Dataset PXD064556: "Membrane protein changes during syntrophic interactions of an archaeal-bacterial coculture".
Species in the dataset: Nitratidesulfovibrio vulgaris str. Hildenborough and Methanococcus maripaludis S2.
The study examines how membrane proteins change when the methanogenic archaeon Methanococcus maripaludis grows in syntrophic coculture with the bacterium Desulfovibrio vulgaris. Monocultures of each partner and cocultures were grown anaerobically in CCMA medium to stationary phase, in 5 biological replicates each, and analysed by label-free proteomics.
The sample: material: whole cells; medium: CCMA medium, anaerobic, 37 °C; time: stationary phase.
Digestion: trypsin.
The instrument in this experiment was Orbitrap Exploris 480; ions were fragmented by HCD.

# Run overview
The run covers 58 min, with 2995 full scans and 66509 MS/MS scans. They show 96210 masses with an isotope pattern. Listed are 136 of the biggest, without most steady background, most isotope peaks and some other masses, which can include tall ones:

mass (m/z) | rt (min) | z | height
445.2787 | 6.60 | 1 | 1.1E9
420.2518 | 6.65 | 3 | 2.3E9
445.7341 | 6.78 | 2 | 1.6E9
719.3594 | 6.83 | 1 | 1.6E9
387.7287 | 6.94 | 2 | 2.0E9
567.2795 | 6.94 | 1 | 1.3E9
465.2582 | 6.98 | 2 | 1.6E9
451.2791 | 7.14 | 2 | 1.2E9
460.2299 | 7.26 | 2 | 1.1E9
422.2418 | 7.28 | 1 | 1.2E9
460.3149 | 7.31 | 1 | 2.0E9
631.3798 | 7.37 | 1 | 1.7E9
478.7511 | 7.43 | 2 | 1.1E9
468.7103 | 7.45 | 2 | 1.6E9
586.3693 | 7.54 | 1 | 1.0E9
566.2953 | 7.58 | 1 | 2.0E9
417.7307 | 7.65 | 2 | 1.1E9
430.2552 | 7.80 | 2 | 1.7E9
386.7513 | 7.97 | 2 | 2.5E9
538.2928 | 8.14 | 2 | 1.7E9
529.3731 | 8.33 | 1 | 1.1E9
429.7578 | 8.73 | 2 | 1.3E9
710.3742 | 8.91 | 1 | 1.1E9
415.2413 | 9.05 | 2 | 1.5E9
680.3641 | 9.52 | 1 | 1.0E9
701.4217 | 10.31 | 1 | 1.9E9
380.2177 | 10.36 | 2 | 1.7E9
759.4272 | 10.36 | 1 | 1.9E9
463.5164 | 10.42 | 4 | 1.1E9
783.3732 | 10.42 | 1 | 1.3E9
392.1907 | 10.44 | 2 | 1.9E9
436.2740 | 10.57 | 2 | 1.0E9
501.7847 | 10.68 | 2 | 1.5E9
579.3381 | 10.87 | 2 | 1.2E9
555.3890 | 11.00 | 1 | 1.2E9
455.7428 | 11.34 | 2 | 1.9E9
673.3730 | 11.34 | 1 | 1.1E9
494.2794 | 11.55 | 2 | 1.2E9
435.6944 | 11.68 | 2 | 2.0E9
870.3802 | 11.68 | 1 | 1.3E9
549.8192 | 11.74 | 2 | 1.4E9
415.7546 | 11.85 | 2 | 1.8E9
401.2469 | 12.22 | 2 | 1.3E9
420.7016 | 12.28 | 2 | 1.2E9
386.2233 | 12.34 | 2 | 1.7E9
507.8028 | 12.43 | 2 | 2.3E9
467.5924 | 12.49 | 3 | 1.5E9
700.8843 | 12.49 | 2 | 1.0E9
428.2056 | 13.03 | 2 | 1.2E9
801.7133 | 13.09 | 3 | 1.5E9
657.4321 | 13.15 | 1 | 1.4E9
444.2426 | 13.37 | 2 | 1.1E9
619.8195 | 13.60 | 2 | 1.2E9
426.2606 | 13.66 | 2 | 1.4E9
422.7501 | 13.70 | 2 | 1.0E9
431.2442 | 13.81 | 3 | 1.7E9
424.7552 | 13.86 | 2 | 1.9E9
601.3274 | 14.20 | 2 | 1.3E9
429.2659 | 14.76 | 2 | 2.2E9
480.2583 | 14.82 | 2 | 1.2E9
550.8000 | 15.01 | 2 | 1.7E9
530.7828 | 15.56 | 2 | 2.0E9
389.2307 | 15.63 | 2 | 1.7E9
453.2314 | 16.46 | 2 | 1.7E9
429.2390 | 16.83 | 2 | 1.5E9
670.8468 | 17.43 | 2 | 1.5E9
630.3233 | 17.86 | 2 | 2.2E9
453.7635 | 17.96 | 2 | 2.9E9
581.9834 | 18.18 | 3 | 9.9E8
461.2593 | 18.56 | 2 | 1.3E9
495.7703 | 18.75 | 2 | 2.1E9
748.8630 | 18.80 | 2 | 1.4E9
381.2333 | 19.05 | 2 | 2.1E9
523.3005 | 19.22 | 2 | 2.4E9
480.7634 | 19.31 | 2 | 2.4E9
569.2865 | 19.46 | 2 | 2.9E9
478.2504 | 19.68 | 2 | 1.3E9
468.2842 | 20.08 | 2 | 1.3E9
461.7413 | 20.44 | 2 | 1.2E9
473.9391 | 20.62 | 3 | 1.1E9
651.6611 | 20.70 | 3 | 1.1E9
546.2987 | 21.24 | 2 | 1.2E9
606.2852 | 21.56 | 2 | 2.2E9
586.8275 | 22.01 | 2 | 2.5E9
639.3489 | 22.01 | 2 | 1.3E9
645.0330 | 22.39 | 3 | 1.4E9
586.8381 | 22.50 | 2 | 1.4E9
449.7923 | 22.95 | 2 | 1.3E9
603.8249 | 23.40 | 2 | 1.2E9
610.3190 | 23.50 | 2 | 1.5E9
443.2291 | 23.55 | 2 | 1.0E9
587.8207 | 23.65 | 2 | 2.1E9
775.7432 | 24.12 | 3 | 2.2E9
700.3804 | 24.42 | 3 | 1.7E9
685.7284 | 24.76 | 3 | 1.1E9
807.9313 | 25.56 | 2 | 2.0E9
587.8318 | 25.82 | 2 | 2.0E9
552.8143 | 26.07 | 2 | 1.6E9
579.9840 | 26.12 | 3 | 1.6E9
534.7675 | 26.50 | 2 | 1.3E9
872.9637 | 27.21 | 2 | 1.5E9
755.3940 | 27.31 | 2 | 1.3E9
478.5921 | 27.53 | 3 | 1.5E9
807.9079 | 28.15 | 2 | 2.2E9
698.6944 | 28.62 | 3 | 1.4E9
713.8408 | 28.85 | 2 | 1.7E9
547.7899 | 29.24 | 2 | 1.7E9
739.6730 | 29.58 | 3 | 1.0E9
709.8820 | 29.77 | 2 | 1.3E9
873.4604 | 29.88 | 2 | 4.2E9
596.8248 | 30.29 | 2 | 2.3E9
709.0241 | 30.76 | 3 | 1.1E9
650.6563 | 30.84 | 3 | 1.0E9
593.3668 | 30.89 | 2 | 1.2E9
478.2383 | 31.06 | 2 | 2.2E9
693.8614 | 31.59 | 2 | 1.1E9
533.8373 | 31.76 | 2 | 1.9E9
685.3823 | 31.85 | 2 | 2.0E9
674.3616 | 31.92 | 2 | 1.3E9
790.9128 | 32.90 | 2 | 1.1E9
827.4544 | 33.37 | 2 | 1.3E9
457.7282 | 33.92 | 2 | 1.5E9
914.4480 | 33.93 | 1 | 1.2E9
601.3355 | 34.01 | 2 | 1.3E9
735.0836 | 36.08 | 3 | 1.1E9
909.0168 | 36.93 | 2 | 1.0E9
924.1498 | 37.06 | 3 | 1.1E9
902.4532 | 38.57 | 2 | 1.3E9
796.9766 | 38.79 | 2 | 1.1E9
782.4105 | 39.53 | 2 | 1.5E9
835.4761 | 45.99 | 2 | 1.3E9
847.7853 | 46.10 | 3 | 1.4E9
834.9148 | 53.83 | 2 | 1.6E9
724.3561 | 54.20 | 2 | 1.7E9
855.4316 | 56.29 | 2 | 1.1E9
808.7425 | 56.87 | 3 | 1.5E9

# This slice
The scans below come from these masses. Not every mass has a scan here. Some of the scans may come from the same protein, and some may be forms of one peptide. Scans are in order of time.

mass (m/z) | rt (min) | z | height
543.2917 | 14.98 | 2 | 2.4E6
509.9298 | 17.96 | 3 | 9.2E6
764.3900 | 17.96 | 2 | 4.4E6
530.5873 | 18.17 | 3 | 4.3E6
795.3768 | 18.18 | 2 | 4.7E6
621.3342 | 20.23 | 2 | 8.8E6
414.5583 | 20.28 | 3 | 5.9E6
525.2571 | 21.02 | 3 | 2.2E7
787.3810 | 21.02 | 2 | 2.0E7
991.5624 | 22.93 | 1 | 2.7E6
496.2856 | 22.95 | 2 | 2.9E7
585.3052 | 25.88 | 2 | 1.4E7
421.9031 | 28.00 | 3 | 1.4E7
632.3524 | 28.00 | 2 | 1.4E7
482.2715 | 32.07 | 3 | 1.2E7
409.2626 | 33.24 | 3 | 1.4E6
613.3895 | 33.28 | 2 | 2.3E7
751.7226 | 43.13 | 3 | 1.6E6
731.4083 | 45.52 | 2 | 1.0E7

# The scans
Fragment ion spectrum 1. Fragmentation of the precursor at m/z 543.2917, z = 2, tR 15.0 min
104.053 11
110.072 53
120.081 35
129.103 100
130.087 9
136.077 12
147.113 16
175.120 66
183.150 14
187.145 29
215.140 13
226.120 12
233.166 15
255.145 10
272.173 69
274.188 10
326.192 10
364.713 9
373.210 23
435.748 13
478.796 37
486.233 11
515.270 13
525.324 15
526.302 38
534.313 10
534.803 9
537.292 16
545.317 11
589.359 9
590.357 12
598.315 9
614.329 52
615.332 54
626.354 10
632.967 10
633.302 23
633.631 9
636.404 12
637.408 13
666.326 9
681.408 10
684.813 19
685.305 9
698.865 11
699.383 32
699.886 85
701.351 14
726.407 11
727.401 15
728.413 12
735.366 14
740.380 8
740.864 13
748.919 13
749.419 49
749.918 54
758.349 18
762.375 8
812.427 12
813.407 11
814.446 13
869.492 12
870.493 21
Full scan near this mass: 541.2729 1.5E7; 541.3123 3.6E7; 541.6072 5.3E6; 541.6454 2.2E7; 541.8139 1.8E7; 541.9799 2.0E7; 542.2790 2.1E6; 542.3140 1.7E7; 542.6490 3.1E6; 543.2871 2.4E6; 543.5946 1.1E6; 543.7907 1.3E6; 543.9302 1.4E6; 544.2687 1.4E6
Candidates, best first: no reliable match

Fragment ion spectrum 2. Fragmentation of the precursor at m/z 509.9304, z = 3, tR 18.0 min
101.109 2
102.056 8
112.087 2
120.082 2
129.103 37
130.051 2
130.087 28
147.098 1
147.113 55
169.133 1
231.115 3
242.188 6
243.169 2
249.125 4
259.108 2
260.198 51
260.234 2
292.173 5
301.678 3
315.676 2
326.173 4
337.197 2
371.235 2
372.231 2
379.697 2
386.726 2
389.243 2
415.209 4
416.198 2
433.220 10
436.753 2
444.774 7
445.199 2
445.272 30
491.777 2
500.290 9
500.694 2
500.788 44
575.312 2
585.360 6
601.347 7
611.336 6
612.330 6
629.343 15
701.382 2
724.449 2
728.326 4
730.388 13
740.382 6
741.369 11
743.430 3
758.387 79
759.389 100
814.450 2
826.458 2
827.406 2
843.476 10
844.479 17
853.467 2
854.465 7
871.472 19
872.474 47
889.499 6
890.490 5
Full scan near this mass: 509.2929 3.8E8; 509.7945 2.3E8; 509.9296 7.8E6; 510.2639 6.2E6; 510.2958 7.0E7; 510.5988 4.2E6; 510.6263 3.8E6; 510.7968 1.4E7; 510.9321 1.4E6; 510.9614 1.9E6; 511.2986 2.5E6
Candidates, best first:
#1 RKDMVAVAYMESK (probable, 90%)
Labelled peaks:
- y1, 147.113
- y6, 728.326
- y7, 827.406
- b5++, 315.676
- b6, 701.382
- b8, 871.472
- y1-H2O, 129.103
- y1-NH3, 130.087
- b5-H2O, 612.330
- b8-H2O, 853.467
- b8-NH3, 854.465
- a3, 372.231
- K immonium, 101.109
- E immonium, 102.056
- R-NH3 immonium, 112.087
Another precursor seems to contribute: EFRPVELK (2+, m/z 509.29): y2 260.198, y3 389.243, b3 433.220, y5 585.360, b5 629.343, b6 758.387

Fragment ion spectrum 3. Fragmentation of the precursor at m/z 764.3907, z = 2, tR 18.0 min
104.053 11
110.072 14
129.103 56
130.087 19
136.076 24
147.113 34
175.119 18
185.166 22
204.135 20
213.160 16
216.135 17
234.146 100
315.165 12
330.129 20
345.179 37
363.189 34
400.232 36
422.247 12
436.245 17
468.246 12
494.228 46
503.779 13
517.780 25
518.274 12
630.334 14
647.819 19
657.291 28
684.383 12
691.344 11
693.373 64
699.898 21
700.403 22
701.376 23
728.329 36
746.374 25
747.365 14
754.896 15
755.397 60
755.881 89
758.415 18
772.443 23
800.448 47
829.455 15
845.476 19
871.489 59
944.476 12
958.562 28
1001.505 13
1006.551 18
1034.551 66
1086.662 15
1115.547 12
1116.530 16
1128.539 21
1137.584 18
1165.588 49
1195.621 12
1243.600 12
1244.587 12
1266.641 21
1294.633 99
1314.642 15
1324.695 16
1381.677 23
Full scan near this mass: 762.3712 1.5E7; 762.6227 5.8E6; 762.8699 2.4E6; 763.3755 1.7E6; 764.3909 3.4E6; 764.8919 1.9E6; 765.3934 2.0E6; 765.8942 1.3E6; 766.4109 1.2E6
The same neutral mass as scan 2, at another charge and at about the same time. The peaks in common include that scan's b6, b8, y1 and y6.
Candidates, best first:
#1 RKDMVAVAYMESK (confident, 99%)
Labelled peaks:
- y1, 147.113
- y2, 234.146
- y3, 363.189
- y4, 494.228
- y5, 657.291
- y6, 728.329
- y10, 1128.539
- b3, 400.232
- b5, 630.334
- b6, 701.376
- b7, 800.448
- b8, 871.489
- b8++, 436.245
- b9, 1034.551
- b9++, 517.780
- b10, 1165.588
- b11, 1294.633
- b11++, 647.819
- b12, 1381.677
- b12++, 691.344
- y1-H2O, 129.103
- y1-NH3, 130.087
- y2-H2O, 216.135
- y3-H2O, 345.179
- a9, 1006.551
- a11, 1266.641
- precursor-NH3++, 755.881
- M immonium, 104.053
- Y immonium, 136.076

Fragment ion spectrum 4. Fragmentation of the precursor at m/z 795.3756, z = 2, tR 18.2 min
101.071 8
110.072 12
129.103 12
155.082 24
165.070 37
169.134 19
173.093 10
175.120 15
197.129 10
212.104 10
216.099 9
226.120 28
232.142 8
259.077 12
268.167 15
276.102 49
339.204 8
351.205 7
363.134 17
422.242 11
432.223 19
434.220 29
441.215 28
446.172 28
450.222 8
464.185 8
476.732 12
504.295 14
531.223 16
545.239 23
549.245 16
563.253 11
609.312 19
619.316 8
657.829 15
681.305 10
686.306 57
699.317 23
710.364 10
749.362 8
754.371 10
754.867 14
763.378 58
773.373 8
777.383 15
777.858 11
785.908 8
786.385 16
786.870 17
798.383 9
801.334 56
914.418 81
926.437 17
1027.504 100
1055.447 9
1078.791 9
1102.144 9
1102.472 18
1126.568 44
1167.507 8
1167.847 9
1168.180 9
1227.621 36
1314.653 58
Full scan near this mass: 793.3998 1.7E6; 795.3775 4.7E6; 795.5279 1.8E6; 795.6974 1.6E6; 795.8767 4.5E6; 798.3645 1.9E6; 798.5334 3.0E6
Candidates, best first:
#1 M(+15.99)QSTVILDHDAMGR (confident, 99%)
Labelled peaks:
- y1, 175.120
- y2, 232.142
- y4, 434.220
- y5, 549.245
- y6, 686.306
- y7, 801.334
- y8, 914.418
- y9, 1027.504
- y10, 1126.568
- y11, 1227.621
- y12, 1314.653
- y12++, 657.829
- b2, 276.102
- b3, 363.134
- b4, 464.185
- b5, 563.253
- b2-CH4SO, 212.104
- b2-NH3, 259.077
- b4-H2O, 446.172
- b5-H2O, 545.239
- b13-H2O++, 699.317
- precursor-CH4SO++, 763.378
- precursor-NH3++, 786.870
- QS internal, 216.099
- Q immonium, 101.071
- H immonium, 110.072

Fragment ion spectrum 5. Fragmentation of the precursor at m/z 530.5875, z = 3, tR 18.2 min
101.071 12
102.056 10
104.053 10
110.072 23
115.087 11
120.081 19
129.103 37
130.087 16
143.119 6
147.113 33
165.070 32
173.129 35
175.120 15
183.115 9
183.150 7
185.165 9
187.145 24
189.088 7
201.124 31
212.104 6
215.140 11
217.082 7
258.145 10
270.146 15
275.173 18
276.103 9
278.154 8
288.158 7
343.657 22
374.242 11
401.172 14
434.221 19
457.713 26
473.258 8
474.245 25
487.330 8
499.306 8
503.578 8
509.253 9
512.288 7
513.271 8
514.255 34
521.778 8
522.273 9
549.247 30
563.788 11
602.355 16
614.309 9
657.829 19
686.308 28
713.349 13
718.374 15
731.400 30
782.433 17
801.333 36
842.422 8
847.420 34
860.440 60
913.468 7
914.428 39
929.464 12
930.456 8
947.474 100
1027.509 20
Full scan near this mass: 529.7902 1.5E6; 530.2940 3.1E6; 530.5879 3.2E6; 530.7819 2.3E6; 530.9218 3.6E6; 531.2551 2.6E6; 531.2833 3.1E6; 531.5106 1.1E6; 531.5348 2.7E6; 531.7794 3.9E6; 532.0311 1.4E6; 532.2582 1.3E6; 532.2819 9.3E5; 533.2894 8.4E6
The same neutral mass as scan 4, at another charge and at about the same time. The peaks in common include that scan's b2, y1, y4, y5, y6, y7, y9 and y12++.
Candidates, best first:
#1 M(+15.99)QSTVILDHDAMGR (confident, 99%)
Labelled peaks:
- y1, 175.120
- y4, 434.221
- y5, 549.247
- y6, 686.308
- y6++, 343.657
- y7, 801.333
- y7++, 401.172
- y8++, 457.713
- y9, 1027.509
- y9++, 514.255
- y10++, 563.788
- y11++, 614.309
- y12++, 657.829
- b2, 276.103
- y13-NH3++, 713.349
- b2-CH4SO, 212.104
- precursor-CH4SO+++, 509.253
- STV-H2O internal, 270.146
- STV internal, 288.158
- Q immonium, 101.071
- M immonium, 104.053
- H immonium, 110.072

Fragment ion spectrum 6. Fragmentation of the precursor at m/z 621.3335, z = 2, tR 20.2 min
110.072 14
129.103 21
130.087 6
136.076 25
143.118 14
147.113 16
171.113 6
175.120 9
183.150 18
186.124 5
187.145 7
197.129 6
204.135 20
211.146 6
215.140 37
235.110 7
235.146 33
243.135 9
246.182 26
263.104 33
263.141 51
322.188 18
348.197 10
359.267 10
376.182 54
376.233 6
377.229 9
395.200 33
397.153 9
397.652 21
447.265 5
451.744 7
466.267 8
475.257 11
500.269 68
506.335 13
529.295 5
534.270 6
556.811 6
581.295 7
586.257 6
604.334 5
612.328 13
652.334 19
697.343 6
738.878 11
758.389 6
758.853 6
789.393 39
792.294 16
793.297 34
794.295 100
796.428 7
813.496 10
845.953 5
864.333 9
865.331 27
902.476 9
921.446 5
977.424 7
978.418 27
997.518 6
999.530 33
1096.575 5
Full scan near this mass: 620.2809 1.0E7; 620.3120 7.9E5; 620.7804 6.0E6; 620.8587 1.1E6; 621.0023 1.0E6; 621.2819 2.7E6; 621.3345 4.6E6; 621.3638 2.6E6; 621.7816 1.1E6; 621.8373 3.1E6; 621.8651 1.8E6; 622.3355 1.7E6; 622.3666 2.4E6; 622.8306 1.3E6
Candidates, best first:
#1 ELPIHADYVGK (confident, 99%)
Labelled peaks:
- y1, 147.113
- y2, 204.135
- y4, 466.267
- y5, 581.295
- y6, 652.334
- y7, 789.393
- y7++, 395.200
- y8, 902.476
- y8++, 451.744
- y9, 999.530
- y9++, 500.269
- y10++, 556.811
- b2, 243.135
- y1-H2O, 129.103
- y1-NH3, 130.087
- y2-H2O, 186.124
- b7-H2O, 758.389
- b8-H2O, 921.446
- a2, 215.140
- precursor-H2O++, 612.328
- IHA internal, 322.188
- PIHAD internal, 534.270
- H immonium, 110.072
- Y immonium, 136.076

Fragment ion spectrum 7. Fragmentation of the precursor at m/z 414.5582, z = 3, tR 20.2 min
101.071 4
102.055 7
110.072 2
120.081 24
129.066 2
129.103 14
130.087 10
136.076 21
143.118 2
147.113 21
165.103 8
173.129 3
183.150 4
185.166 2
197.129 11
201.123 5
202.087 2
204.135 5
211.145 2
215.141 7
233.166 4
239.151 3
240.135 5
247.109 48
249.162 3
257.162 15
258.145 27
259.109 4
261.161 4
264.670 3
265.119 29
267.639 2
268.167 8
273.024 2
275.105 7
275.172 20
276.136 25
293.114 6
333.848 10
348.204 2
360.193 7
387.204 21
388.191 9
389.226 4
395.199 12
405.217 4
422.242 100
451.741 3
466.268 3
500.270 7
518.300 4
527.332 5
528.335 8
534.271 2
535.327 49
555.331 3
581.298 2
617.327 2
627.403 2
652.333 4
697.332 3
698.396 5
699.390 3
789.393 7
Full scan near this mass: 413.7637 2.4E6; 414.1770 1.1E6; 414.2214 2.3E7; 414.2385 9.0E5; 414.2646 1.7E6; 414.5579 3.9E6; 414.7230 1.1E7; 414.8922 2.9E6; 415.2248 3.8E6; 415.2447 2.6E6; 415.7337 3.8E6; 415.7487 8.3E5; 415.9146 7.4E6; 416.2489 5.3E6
The same neutral mass as scan 6, in a different charge state and at about the same time. Shared peaks include scan 6's y2, y4, y5, y6, y7, y7++, y8++ and y9++.
Candidates, best first:
#1 ELPIHADYVGK (confident, 99%)
Labelled peaks:
- y1, 147.113
- y2, 204.135
- y4, 466.268
- y5, 581.298
- y6, 652.333
- y7, 789.393
- y7++, 395.199
- y8++, 451.741
- y9++, 500.270
- y9+++, 333.848
- y1-H2O, 129.103
- y1-NH3, 130.087
- a1, 102.055
- a2, 215.141
- H immonium, 110.072
- Y immonium, 136.076

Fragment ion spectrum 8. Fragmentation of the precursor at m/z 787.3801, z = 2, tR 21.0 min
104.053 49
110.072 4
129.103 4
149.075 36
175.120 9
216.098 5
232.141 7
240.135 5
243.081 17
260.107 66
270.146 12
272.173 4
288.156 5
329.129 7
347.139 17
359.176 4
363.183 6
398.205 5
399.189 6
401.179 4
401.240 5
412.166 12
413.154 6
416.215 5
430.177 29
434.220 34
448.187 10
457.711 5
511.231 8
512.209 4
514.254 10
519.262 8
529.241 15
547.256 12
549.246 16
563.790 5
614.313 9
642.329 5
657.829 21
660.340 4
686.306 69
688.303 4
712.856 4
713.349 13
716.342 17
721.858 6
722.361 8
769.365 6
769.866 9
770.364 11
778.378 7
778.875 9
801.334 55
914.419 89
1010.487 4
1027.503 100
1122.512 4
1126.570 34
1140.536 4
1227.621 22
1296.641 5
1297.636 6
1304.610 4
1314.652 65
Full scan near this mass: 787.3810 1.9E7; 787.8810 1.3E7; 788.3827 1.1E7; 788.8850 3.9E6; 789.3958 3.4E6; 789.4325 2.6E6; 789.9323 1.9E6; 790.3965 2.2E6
Compared with scan 4, this peptide measures about 15.99 Da lighter. Recurring here: scan 4's y6, y7, y8, y9, y10, y11, y12 and y12++. Shifted by that mass: scan 4's b2 to 260.107, b3 to 347.139, b4 to 448.187, b5 to 547.256.
Candidates, best first:
#1 MQSTVILDHDAMGR (confident, 99%)
Labelled peaks:
- y1, 175.120
- y2, 232.141
- y3, 363.183
- y4, 434.220
- y5, 549.246
- y6, 686.306
- y7, 801.334
- y8, 914.419
- y8++, 457.711
- y9, 1027.503
- y9++, 514.254
- y10, 1126.570
- y10++, 563.790
- y11, 1227.621
- y11++, 614.313
- y12, 1314.652
- y12++, 657.829
- y13++, 721.858
- b2, 260.107
- b3, 347.139
- b4, 448.187
- b5, 547.256
- b6, 660.340
- b10, 1140.536
- y12-H2O, 1296.641
- y12-NH3, 1297.636
- y13-H2O++, 712.856
- y13-NH3++, 713.349
- b2-NH3, 243.081
- b3-H2O, 329.129
- b4-H2O, 430.177
- b5-H2O, 529.241
- b6-H2O, 642.329
- a5, 519.262
- precursor-H2O++, 778.378
- QS internal, 216.098
- STV-H2O internal, 270.146
- STV internal, 288.156
- STVI internal, 401.240
- QSTV internal, 416.215
- M immonium, 104.053
- H immonium, 110.072
- y13++ isotope, 722.361
- precursor-H2O++ isotope, 778.875

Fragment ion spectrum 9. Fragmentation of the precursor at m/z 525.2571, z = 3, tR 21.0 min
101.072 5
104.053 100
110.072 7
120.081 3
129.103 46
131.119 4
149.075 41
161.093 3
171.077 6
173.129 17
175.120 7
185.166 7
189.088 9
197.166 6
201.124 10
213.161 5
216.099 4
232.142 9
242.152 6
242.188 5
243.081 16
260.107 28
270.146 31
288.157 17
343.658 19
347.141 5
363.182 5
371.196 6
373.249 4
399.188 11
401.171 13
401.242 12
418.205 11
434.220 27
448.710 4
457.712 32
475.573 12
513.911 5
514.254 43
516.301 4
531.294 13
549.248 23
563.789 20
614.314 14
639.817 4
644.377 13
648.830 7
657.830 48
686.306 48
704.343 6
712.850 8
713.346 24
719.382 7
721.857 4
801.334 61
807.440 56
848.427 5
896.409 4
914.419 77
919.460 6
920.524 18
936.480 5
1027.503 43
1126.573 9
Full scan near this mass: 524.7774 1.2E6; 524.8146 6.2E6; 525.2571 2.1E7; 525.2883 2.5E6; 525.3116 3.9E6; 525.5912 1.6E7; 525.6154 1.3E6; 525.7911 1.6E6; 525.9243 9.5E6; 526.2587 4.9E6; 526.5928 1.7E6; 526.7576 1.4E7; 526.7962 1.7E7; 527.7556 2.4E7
The same neutral mass as scan 8, in a different charge state and at about the same time. Recurring here: that scan's y8++, y9, y9++, y10, y10++, y11++, y12++ and y13++.
Candidates, best first:
#1 MQSTVILDHDAMGR (confident, 99%)
Labelled peaks:
- y1, 175.120
- y2, 232.142
- y3, 363.182
- y4, 434.220
- y5, 549.248
- y6, 686.306
- y6++, 343.658
- y7, 801.334
- y7++, 401.171
- y8, 914.419
- y8++, 457.712
- y9, 1027.503
- y9++, 514.254
- y10, 1126.573
- y10++, 563.789
- y11++, 614.314
- y12++, 657.830
- y13++, 721.857
- b2, 260.107
- b3, 347.141
- y8-H2O, 896.409
- y8-H2O++, 448.710
- y12-H2O++, 648.830
- y13-H2O++, 712.850
- y13-NH3++, 713.346
- b2-NH3, 243.081
- ST-CO internal, 161.093
- ST-H2O internal, 171.077
- TV-CO internal, 173.129
- VI-CO internal, 185.166
- ST internal, 189.088
- TV internal, 201.124
- VI internal, 213.161
- QS internal, 216.099
- STV-H2O internal, 270.146
- STV internal, 288.157
- STVI internal, 401.242
- Q immonium, 101.072
- M immonium, 104.053
- H immonium, 110.072

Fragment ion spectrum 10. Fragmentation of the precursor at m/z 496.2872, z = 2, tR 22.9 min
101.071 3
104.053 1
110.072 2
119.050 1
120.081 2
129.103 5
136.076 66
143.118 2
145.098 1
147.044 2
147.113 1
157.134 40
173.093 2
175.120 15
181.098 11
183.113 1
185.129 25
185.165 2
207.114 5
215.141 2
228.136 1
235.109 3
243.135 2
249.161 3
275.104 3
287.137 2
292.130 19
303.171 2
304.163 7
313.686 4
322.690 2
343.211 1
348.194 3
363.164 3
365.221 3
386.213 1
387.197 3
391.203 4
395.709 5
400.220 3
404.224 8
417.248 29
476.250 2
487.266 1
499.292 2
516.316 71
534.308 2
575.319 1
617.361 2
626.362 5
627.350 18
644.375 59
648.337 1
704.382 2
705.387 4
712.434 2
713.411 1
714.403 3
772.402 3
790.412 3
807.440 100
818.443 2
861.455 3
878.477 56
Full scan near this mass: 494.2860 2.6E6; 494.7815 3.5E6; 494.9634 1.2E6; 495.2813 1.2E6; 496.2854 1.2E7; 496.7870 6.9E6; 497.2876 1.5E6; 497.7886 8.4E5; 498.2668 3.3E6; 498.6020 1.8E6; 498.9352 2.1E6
Candidates, best first:
#1 LAYQVLER (confident, 99%)
Labelled peaks:
- y1, 175.120
- y2, 304.163
- y3, 417.248
- y4, 516.316
- y5, 644.375
- y5++, 322.690
- y6, 807.440
- y6++, 404.224
- y7, 878.477
- b2, 185.129
- b3, 348.194
- b4, 476.250
- b5, 575.319
- y2-NH3, 287.137
- y3-NH3, 400.220
- y4-NH3, 499.292
- y5-H2O, 626.362
- y5-NH3, 627.350
- y5-H2O++, 313.686
- y6-NH3, 790.412
- y6-NH3++, 395.709
- y7-NH3, 861.455
- a2, 157.134
- AY-CO internal, 207.114
- LE-CO internal, 215.141
- QV internal, 228.136
- AY internal, 235.109
- LE internal, 243.135
- YQ internal, 292.130
- Q immonium, 101.071
- Y immonium, 136.076

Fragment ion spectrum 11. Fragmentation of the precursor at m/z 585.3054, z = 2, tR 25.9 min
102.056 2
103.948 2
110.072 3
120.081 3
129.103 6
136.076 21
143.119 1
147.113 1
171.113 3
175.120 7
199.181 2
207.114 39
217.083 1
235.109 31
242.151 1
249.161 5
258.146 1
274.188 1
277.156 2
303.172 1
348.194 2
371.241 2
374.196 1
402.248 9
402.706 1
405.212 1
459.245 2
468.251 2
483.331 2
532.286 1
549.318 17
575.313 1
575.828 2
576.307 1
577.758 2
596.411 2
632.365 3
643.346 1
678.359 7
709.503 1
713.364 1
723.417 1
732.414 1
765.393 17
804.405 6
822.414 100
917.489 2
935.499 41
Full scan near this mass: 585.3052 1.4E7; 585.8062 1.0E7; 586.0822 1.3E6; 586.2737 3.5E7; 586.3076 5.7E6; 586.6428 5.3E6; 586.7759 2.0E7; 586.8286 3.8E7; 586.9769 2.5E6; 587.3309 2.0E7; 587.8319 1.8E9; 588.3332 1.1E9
Candidates, best first:
#1 AYIGSEFGAVR (confident, 99%)
Labelled peaks:
- y1, 175.120
- y2, 274.188
- y4, 402.248
- y5, 549.318
- y6, 678.359
- y7, 765.393
- y8, 822.414
- y9, 935.499
- y9++, 468.251
- b2, 235.109
- b3, 348.194
- b4, 405.212
- y5-NH3, 532.286
- y7-H2O++, 374.196
- y8-H2O, 804.405
- y8-H2O++, 402.706
- y9-H2O, 917.489
- y9-H2O++, 459.245
- a2, 207.114
- IG-CO internal, 143.119
- IG internal, 171.113
- SE internal, 217.083
- YI-CO internal, 249.161
- IGS internal, 258.146
- YI internal, 277.156
- E immonium, 102.056
- F immonium, 120.081
- Y immonium, 136.076

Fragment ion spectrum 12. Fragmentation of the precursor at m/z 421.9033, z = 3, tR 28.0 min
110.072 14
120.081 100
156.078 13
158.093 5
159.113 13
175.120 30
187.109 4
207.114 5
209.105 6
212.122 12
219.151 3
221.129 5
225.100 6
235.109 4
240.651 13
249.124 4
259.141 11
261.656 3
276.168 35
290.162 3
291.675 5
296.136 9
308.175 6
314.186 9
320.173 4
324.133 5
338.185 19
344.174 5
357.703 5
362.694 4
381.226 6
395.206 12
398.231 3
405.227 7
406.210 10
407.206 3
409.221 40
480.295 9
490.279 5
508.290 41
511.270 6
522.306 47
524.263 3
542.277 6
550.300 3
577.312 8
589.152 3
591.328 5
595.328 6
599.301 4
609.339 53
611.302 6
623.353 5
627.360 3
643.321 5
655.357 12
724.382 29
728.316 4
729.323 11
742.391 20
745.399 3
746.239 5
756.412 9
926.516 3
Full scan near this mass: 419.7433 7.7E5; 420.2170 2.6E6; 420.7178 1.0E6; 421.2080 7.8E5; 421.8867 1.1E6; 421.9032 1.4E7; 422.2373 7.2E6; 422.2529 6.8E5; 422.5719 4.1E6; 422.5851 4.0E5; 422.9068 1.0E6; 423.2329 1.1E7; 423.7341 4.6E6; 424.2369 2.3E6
Candidates, best first:
#1 LSHAVFSVFTR (confident, 99%)
Labelled peaks:
- y1, 175.120
- y2, 276.168
- y3++, 212.122
- y4, 522.306
- y4++, 261.656
- y5, 609.339
- y6, 756.412
- y8, 926.516
- b3, 338.185
- b4, 409.221
- b5, 508.290
- b6, 655.357
- b7, 742.391
- y1-NH3, 158.093
- y2-NH3, 259.141
- y3-H2O, 405.227
- y3-NH3, 406.210
- y5-H2O, 591.328
- b3-H2O, 320.173
- b5-H2O, 490.279
- b7-H2O, 724.382
- b7-H2O++, 362.694
- a4, 381.226
- a5, 480.295
- a6, 627.360
- SV-CO internal, 159.113
- SV internal, 187.109
- FS-CO internal, 207.114
- HA internal, 209.105
- FT-CO internal, 221.129
- SH internal, 225.100
- FS internal, 235.109
- FT internal, 249.124
- SHA internal, 296.136
- HAV internal, 308.175
- SHAV internal, 395.206
- H immonium, 110.072
- F immonium, 120.081

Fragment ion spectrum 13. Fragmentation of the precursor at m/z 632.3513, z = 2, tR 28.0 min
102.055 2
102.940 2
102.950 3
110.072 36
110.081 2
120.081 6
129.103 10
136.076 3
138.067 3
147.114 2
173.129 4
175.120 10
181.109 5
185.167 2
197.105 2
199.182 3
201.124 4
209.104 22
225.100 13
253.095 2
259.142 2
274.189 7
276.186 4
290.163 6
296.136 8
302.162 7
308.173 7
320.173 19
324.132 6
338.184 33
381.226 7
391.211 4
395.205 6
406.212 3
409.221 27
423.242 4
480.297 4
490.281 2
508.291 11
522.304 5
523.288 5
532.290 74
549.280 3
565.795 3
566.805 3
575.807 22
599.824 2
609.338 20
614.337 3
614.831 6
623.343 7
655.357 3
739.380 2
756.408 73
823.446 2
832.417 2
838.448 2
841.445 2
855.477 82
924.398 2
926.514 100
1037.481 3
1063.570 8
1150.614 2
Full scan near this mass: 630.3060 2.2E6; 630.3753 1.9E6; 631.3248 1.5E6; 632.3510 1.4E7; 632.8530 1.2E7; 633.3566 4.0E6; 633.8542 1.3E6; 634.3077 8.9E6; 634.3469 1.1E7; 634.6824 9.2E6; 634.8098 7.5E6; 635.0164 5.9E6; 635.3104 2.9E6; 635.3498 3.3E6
Same neutral mass as scan 12, at another charge and at about the same time. Shared peaks include that scan's b4, b5, b6, y1, y4, y5, y6 and y8.
Candidates, best first:
#1 LSHAVFSVFTR (confident, 99%)
Labelled peaks:
- y1, 175.120
- y3, 423.242
- y4, 522.304
- y5, 609.338
- y6, 756.408
- y7, 855.477
- y8, 926.514
- y9, 1063.570
- y9++, 532.290
- y10, 1150.614
- y10++, 575.807
- b2, 201.124
- b3, 338.184
- b4, 409.221
- b5, 508.291
- b6, 655.357
- y2-NH3, 259.142
- y3-NH3, 406.212
- y6-NH3, 739.380
- y7-NH3, 838.448
- y9-H2O++, 523.288
- y10-H2O++, 566.805
- b3-H2O, 320.173
- b4-H2O, 391.211
- b5-H2O, 490.281
- b8-H2O, 823.446
- a2, 173.129
- a4, 381.226
- a5, 480.297
- precursor-H2O++, 623.343
- HA-CO internal, 181.109
- SH-CO internal, 197.105
- HA internal, 209.104
- SH internal, 225.100
- SHA internal, 296.136
- HAV internal, 308.173
- SHAV internal, 395.205
- H immonium, 110.072
- F immonium, 120.081

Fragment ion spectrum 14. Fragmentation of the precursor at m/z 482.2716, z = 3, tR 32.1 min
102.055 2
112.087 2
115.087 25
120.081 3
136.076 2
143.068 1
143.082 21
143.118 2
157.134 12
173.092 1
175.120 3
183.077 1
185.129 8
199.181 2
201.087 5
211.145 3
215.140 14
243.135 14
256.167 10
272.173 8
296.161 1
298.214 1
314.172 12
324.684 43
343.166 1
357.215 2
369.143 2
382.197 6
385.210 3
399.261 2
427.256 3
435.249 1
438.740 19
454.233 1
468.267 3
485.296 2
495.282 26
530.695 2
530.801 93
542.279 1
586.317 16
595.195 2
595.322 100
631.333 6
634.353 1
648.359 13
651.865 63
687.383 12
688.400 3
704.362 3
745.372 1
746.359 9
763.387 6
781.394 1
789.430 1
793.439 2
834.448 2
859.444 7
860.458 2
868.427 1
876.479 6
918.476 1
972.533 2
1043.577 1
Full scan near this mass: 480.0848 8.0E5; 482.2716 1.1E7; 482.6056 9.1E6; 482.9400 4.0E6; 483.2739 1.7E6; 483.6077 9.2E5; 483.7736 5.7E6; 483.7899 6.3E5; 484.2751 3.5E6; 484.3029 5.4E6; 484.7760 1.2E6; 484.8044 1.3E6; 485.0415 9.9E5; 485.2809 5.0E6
Candidates, best first:
#1 AALEALLDYGRPR (confident, 99%)
Labelled peaks:
- y1, 175.120
- y2, 272.173
- y4, 485.296
- y5, 648.359
- y5++, 324.684
- y6, 763.387
- y6++, 382.197
- y7, 876.479
- y7++, 438.740
- y8++, 495.282
- y9++, 530.801
- y10++, 595.322
- y11++, 651.865
- y12++, 687.383
- b2, 143.082
- b3, 256.167
- b4, 385.210
- y4-NH3, 468.267
- y5-NH3, 631.333
- y6-H2O, 745.372
- y6-NH3, 746.359
- y7-NH3, 859.444
- y8-NH3, 972.533
- y9-NH3, 1043.577
- y10-H2O++, 586.317
- a2, 115.087
- a4, 357.215
- AL-CO internal, 157.134
- EA-CO internal, 173.092
- EA-H2O internal, 183.077
- AL internal, 185.129
- EA internal, 201.087
- LE-CO internal, 215.140
- LE internal, 243.135
- ALE-H2O internal, 296.161
- ALL internal, 298.214
- ALE internal, 314.172
- LEAL internal, 427.256
- E immonium, 102.055
- R-NH3 immonium, 112.087
- Y immonium, 136.076

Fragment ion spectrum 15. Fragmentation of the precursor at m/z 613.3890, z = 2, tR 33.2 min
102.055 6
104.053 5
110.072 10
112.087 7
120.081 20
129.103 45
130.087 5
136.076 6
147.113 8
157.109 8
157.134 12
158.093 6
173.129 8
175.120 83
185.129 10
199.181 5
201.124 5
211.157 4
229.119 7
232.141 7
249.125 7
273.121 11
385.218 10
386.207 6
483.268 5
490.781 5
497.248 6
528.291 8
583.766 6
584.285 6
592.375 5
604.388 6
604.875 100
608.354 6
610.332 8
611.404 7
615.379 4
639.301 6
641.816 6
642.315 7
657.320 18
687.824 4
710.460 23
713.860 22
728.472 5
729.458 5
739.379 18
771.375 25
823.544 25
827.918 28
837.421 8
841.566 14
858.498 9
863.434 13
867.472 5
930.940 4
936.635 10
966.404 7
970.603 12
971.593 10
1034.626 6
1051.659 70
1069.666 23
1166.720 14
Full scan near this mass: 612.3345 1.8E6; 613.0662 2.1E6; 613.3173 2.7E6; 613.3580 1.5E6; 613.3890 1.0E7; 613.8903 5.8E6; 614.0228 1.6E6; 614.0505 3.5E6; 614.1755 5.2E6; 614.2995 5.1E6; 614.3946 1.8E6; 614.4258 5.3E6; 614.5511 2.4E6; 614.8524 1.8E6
Candidates, best first:
#1 RVELLVLIDR (confident, 99%)
Labelled peaks:
- y1, 175.120
- y5, 615.379
- y6, 728.472
- y7, 841.566
- y8, 970.603
- y9, 1069.666
- b3, 385.218
- b6, 710.460
- b7, 823.544
- b8, 936.635
- b9, 1051.659
- y1-H2O, 157.109
- y1-NH3, 158.093
- y2-NH3, 273.121
- y3-NH3, 386.207
- b9-NH3, 1034.626
- precursor-H2O++, 604.388
- precursor-NH3++, 604.875
- VE-CO internal, 201.124
- VE internal, 229.119
- E immonium, 102.055
- R-NH3 immonium, 112.087

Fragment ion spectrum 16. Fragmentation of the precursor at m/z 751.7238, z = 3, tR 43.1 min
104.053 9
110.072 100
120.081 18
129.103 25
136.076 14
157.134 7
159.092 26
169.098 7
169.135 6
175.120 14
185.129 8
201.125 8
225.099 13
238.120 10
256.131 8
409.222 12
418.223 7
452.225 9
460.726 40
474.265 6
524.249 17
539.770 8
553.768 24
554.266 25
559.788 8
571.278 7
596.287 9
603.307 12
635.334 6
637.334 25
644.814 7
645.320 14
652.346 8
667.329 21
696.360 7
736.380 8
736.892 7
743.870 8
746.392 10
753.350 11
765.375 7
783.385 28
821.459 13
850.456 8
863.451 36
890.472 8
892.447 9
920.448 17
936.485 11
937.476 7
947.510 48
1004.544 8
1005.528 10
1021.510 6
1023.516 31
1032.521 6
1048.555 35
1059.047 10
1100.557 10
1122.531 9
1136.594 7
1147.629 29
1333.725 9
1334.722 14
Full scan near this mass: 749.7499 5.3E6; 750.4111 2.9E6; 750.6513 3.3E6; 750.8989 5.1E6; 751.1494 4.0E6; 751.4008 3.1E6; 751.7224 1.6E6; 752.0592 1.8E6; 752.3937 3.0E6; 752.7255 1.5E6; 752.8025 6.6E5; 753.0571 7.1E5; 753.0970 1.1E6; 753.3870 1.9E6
Candidates, best first:
#1 HSLNSIMHWVTPFATLGWR (confident, 99%)
Labelled peaks:
- y1, 175.120
- y3, 418.223
- y7, 850.456
- y8, 947.510
- y8++, 474.265
- y9, 1048.555
- y10, 1147.629
- y11, 1333.725
- b2, 225.099
- b4, 452.225
- b6, 652.346
- b7, 783.385
- b8, 920.448
- b8++, 460.726
- b9++, 553.768
- b10++, 603.307
- b7-H2O, 765.375
- b11-H2O++, 644.814
- b11-NH3++, 645.320
- a8, 892.447
- SL internal, 201.125
- M immonium, 104.053
- H immonium, 110.072
- F immonium, 120.081
- W immonium, 159.092
- b9++ isotope, 554.266

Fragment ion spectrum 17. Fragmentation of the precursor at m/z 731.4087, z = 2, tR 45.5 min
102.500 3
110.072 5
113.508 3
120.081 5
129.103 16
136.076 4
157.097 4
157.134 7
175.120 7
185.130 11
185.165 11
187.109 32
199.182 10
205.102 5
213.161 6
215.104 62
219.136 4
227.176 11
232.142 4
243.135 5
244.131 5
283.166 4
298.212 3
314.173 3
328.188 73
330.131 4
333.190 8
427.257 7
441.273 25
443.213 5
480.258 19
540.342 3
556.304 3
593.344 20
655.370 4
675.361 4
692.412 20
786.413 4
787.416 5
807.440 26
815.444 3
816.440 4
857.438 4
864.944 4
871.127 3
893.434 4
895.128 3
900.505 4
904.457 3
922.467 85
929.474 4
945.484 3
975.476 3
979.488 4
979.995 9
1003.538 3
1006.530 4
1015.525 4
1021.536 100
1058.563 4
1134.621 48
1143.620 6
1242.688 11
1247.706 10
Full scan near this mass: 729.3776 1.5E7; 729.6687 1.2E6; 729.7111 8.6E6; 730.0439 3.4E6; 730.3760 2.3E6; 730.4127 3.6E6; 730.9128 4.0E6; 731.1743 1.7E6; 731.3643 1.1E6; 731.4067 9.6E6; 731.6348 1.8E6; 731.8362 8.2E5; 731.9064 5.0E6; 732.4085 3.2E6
Candidates, best first:
#1 DVLLVDDVLFTGR (confident, 99%)
Labelled peaks:
- y1, 175.120
- y2, 232.142
- y3, 333.190
- y4, 480.258
- y5, 593.344
- y6, 692.412
- y7, 807.440
- y8, 922.467
- y9, 1021.536
- y10, 1134.621
- y11, 1247.706
- b2, 215.104
- b3, 328.188
- b4, 441.273
- b5, 540.342
- b6, 655.370
- y8-H2O, 904.457
- a2, 187.109
- VL-CO internal, 185.165
- LL-CO internal, 199.182
- VL internal, 213.161
- LL internal, 227.176
- VDD internal, 330.131
- LVDD internal, 443.213
- F immonium, 120.081

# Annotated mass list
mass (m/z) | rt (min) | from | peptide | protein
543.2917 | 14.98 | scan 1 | unknown | -
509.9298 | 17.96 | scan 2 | RKDMVAVAYMESK | Membrane protein, putative (Q72FE9)
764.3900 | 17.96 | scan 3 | RKDMVAVAYMESK | Membrane protein, putative (Q72FE9)
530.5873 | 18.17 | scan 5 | M(+15.99)QSTVILDHDAMGR | pyrR
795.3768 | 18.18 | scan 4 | M(+15.99)QSTVILDHDAMGR | pyrR
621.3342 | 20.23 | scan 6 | ELPIHADYVGK | pyrR
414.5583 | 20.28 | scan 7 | ELPIHADYVGK | pyrR
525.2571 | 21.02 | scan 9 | MQSTVILDHDAMGR | pyrR
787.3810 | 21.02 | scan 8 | MQSTVILDHDAMGR | pyrR
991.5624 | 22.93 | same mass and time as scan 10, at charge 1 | LAYQVLER | pyrR
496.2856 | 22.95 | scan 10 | LAYQVLER | pyrR
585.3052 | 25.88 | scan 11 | AYIGSEFGAVR | Membrane protein, putative (Q72FE9)
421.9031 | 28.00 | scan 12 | LSHAVFSVFTR | Membrane protein, putative (Q72FE9)
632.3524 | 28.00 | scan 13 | LSHAVFSVFTR | Membrane protein, putative (Q72FE9)
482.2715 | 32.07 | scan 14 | AALEALLDYGRPR | pyrR
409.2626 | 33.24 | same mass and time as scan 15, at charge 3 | RVELLVLIDR | pyrR
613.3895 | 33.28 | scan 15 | RVELLVLIDR | pyrR
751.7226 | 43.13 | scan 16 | HSLNSIMHWVTPFATLGWR | Membrane protein, putative (Q72FE9)
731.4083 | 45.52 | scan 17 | DVLLVDDVLFTGR | pyrR

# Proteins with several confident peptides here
- Scans 2, 3, 11, 12, 13 and 16: 4 peptides of Membrane protein, putative (DVU_0265, Q72FE9, Nitratidesulfovibrio vulgaris). These scans cover residues 37-68 and 193-214 of its 219 residues.
- Scans 4, 5, 6, 7, 8, 9, 10, 14, 15 and 17: 6 peptides of Bifunctional protein PyrR (pyrR, Q72CA0, Nitratidesulfovibrio vulgaris). These scans cover residues 1-14, 19-26, 97-109, 113-135 and 139-149 of its 178 residues.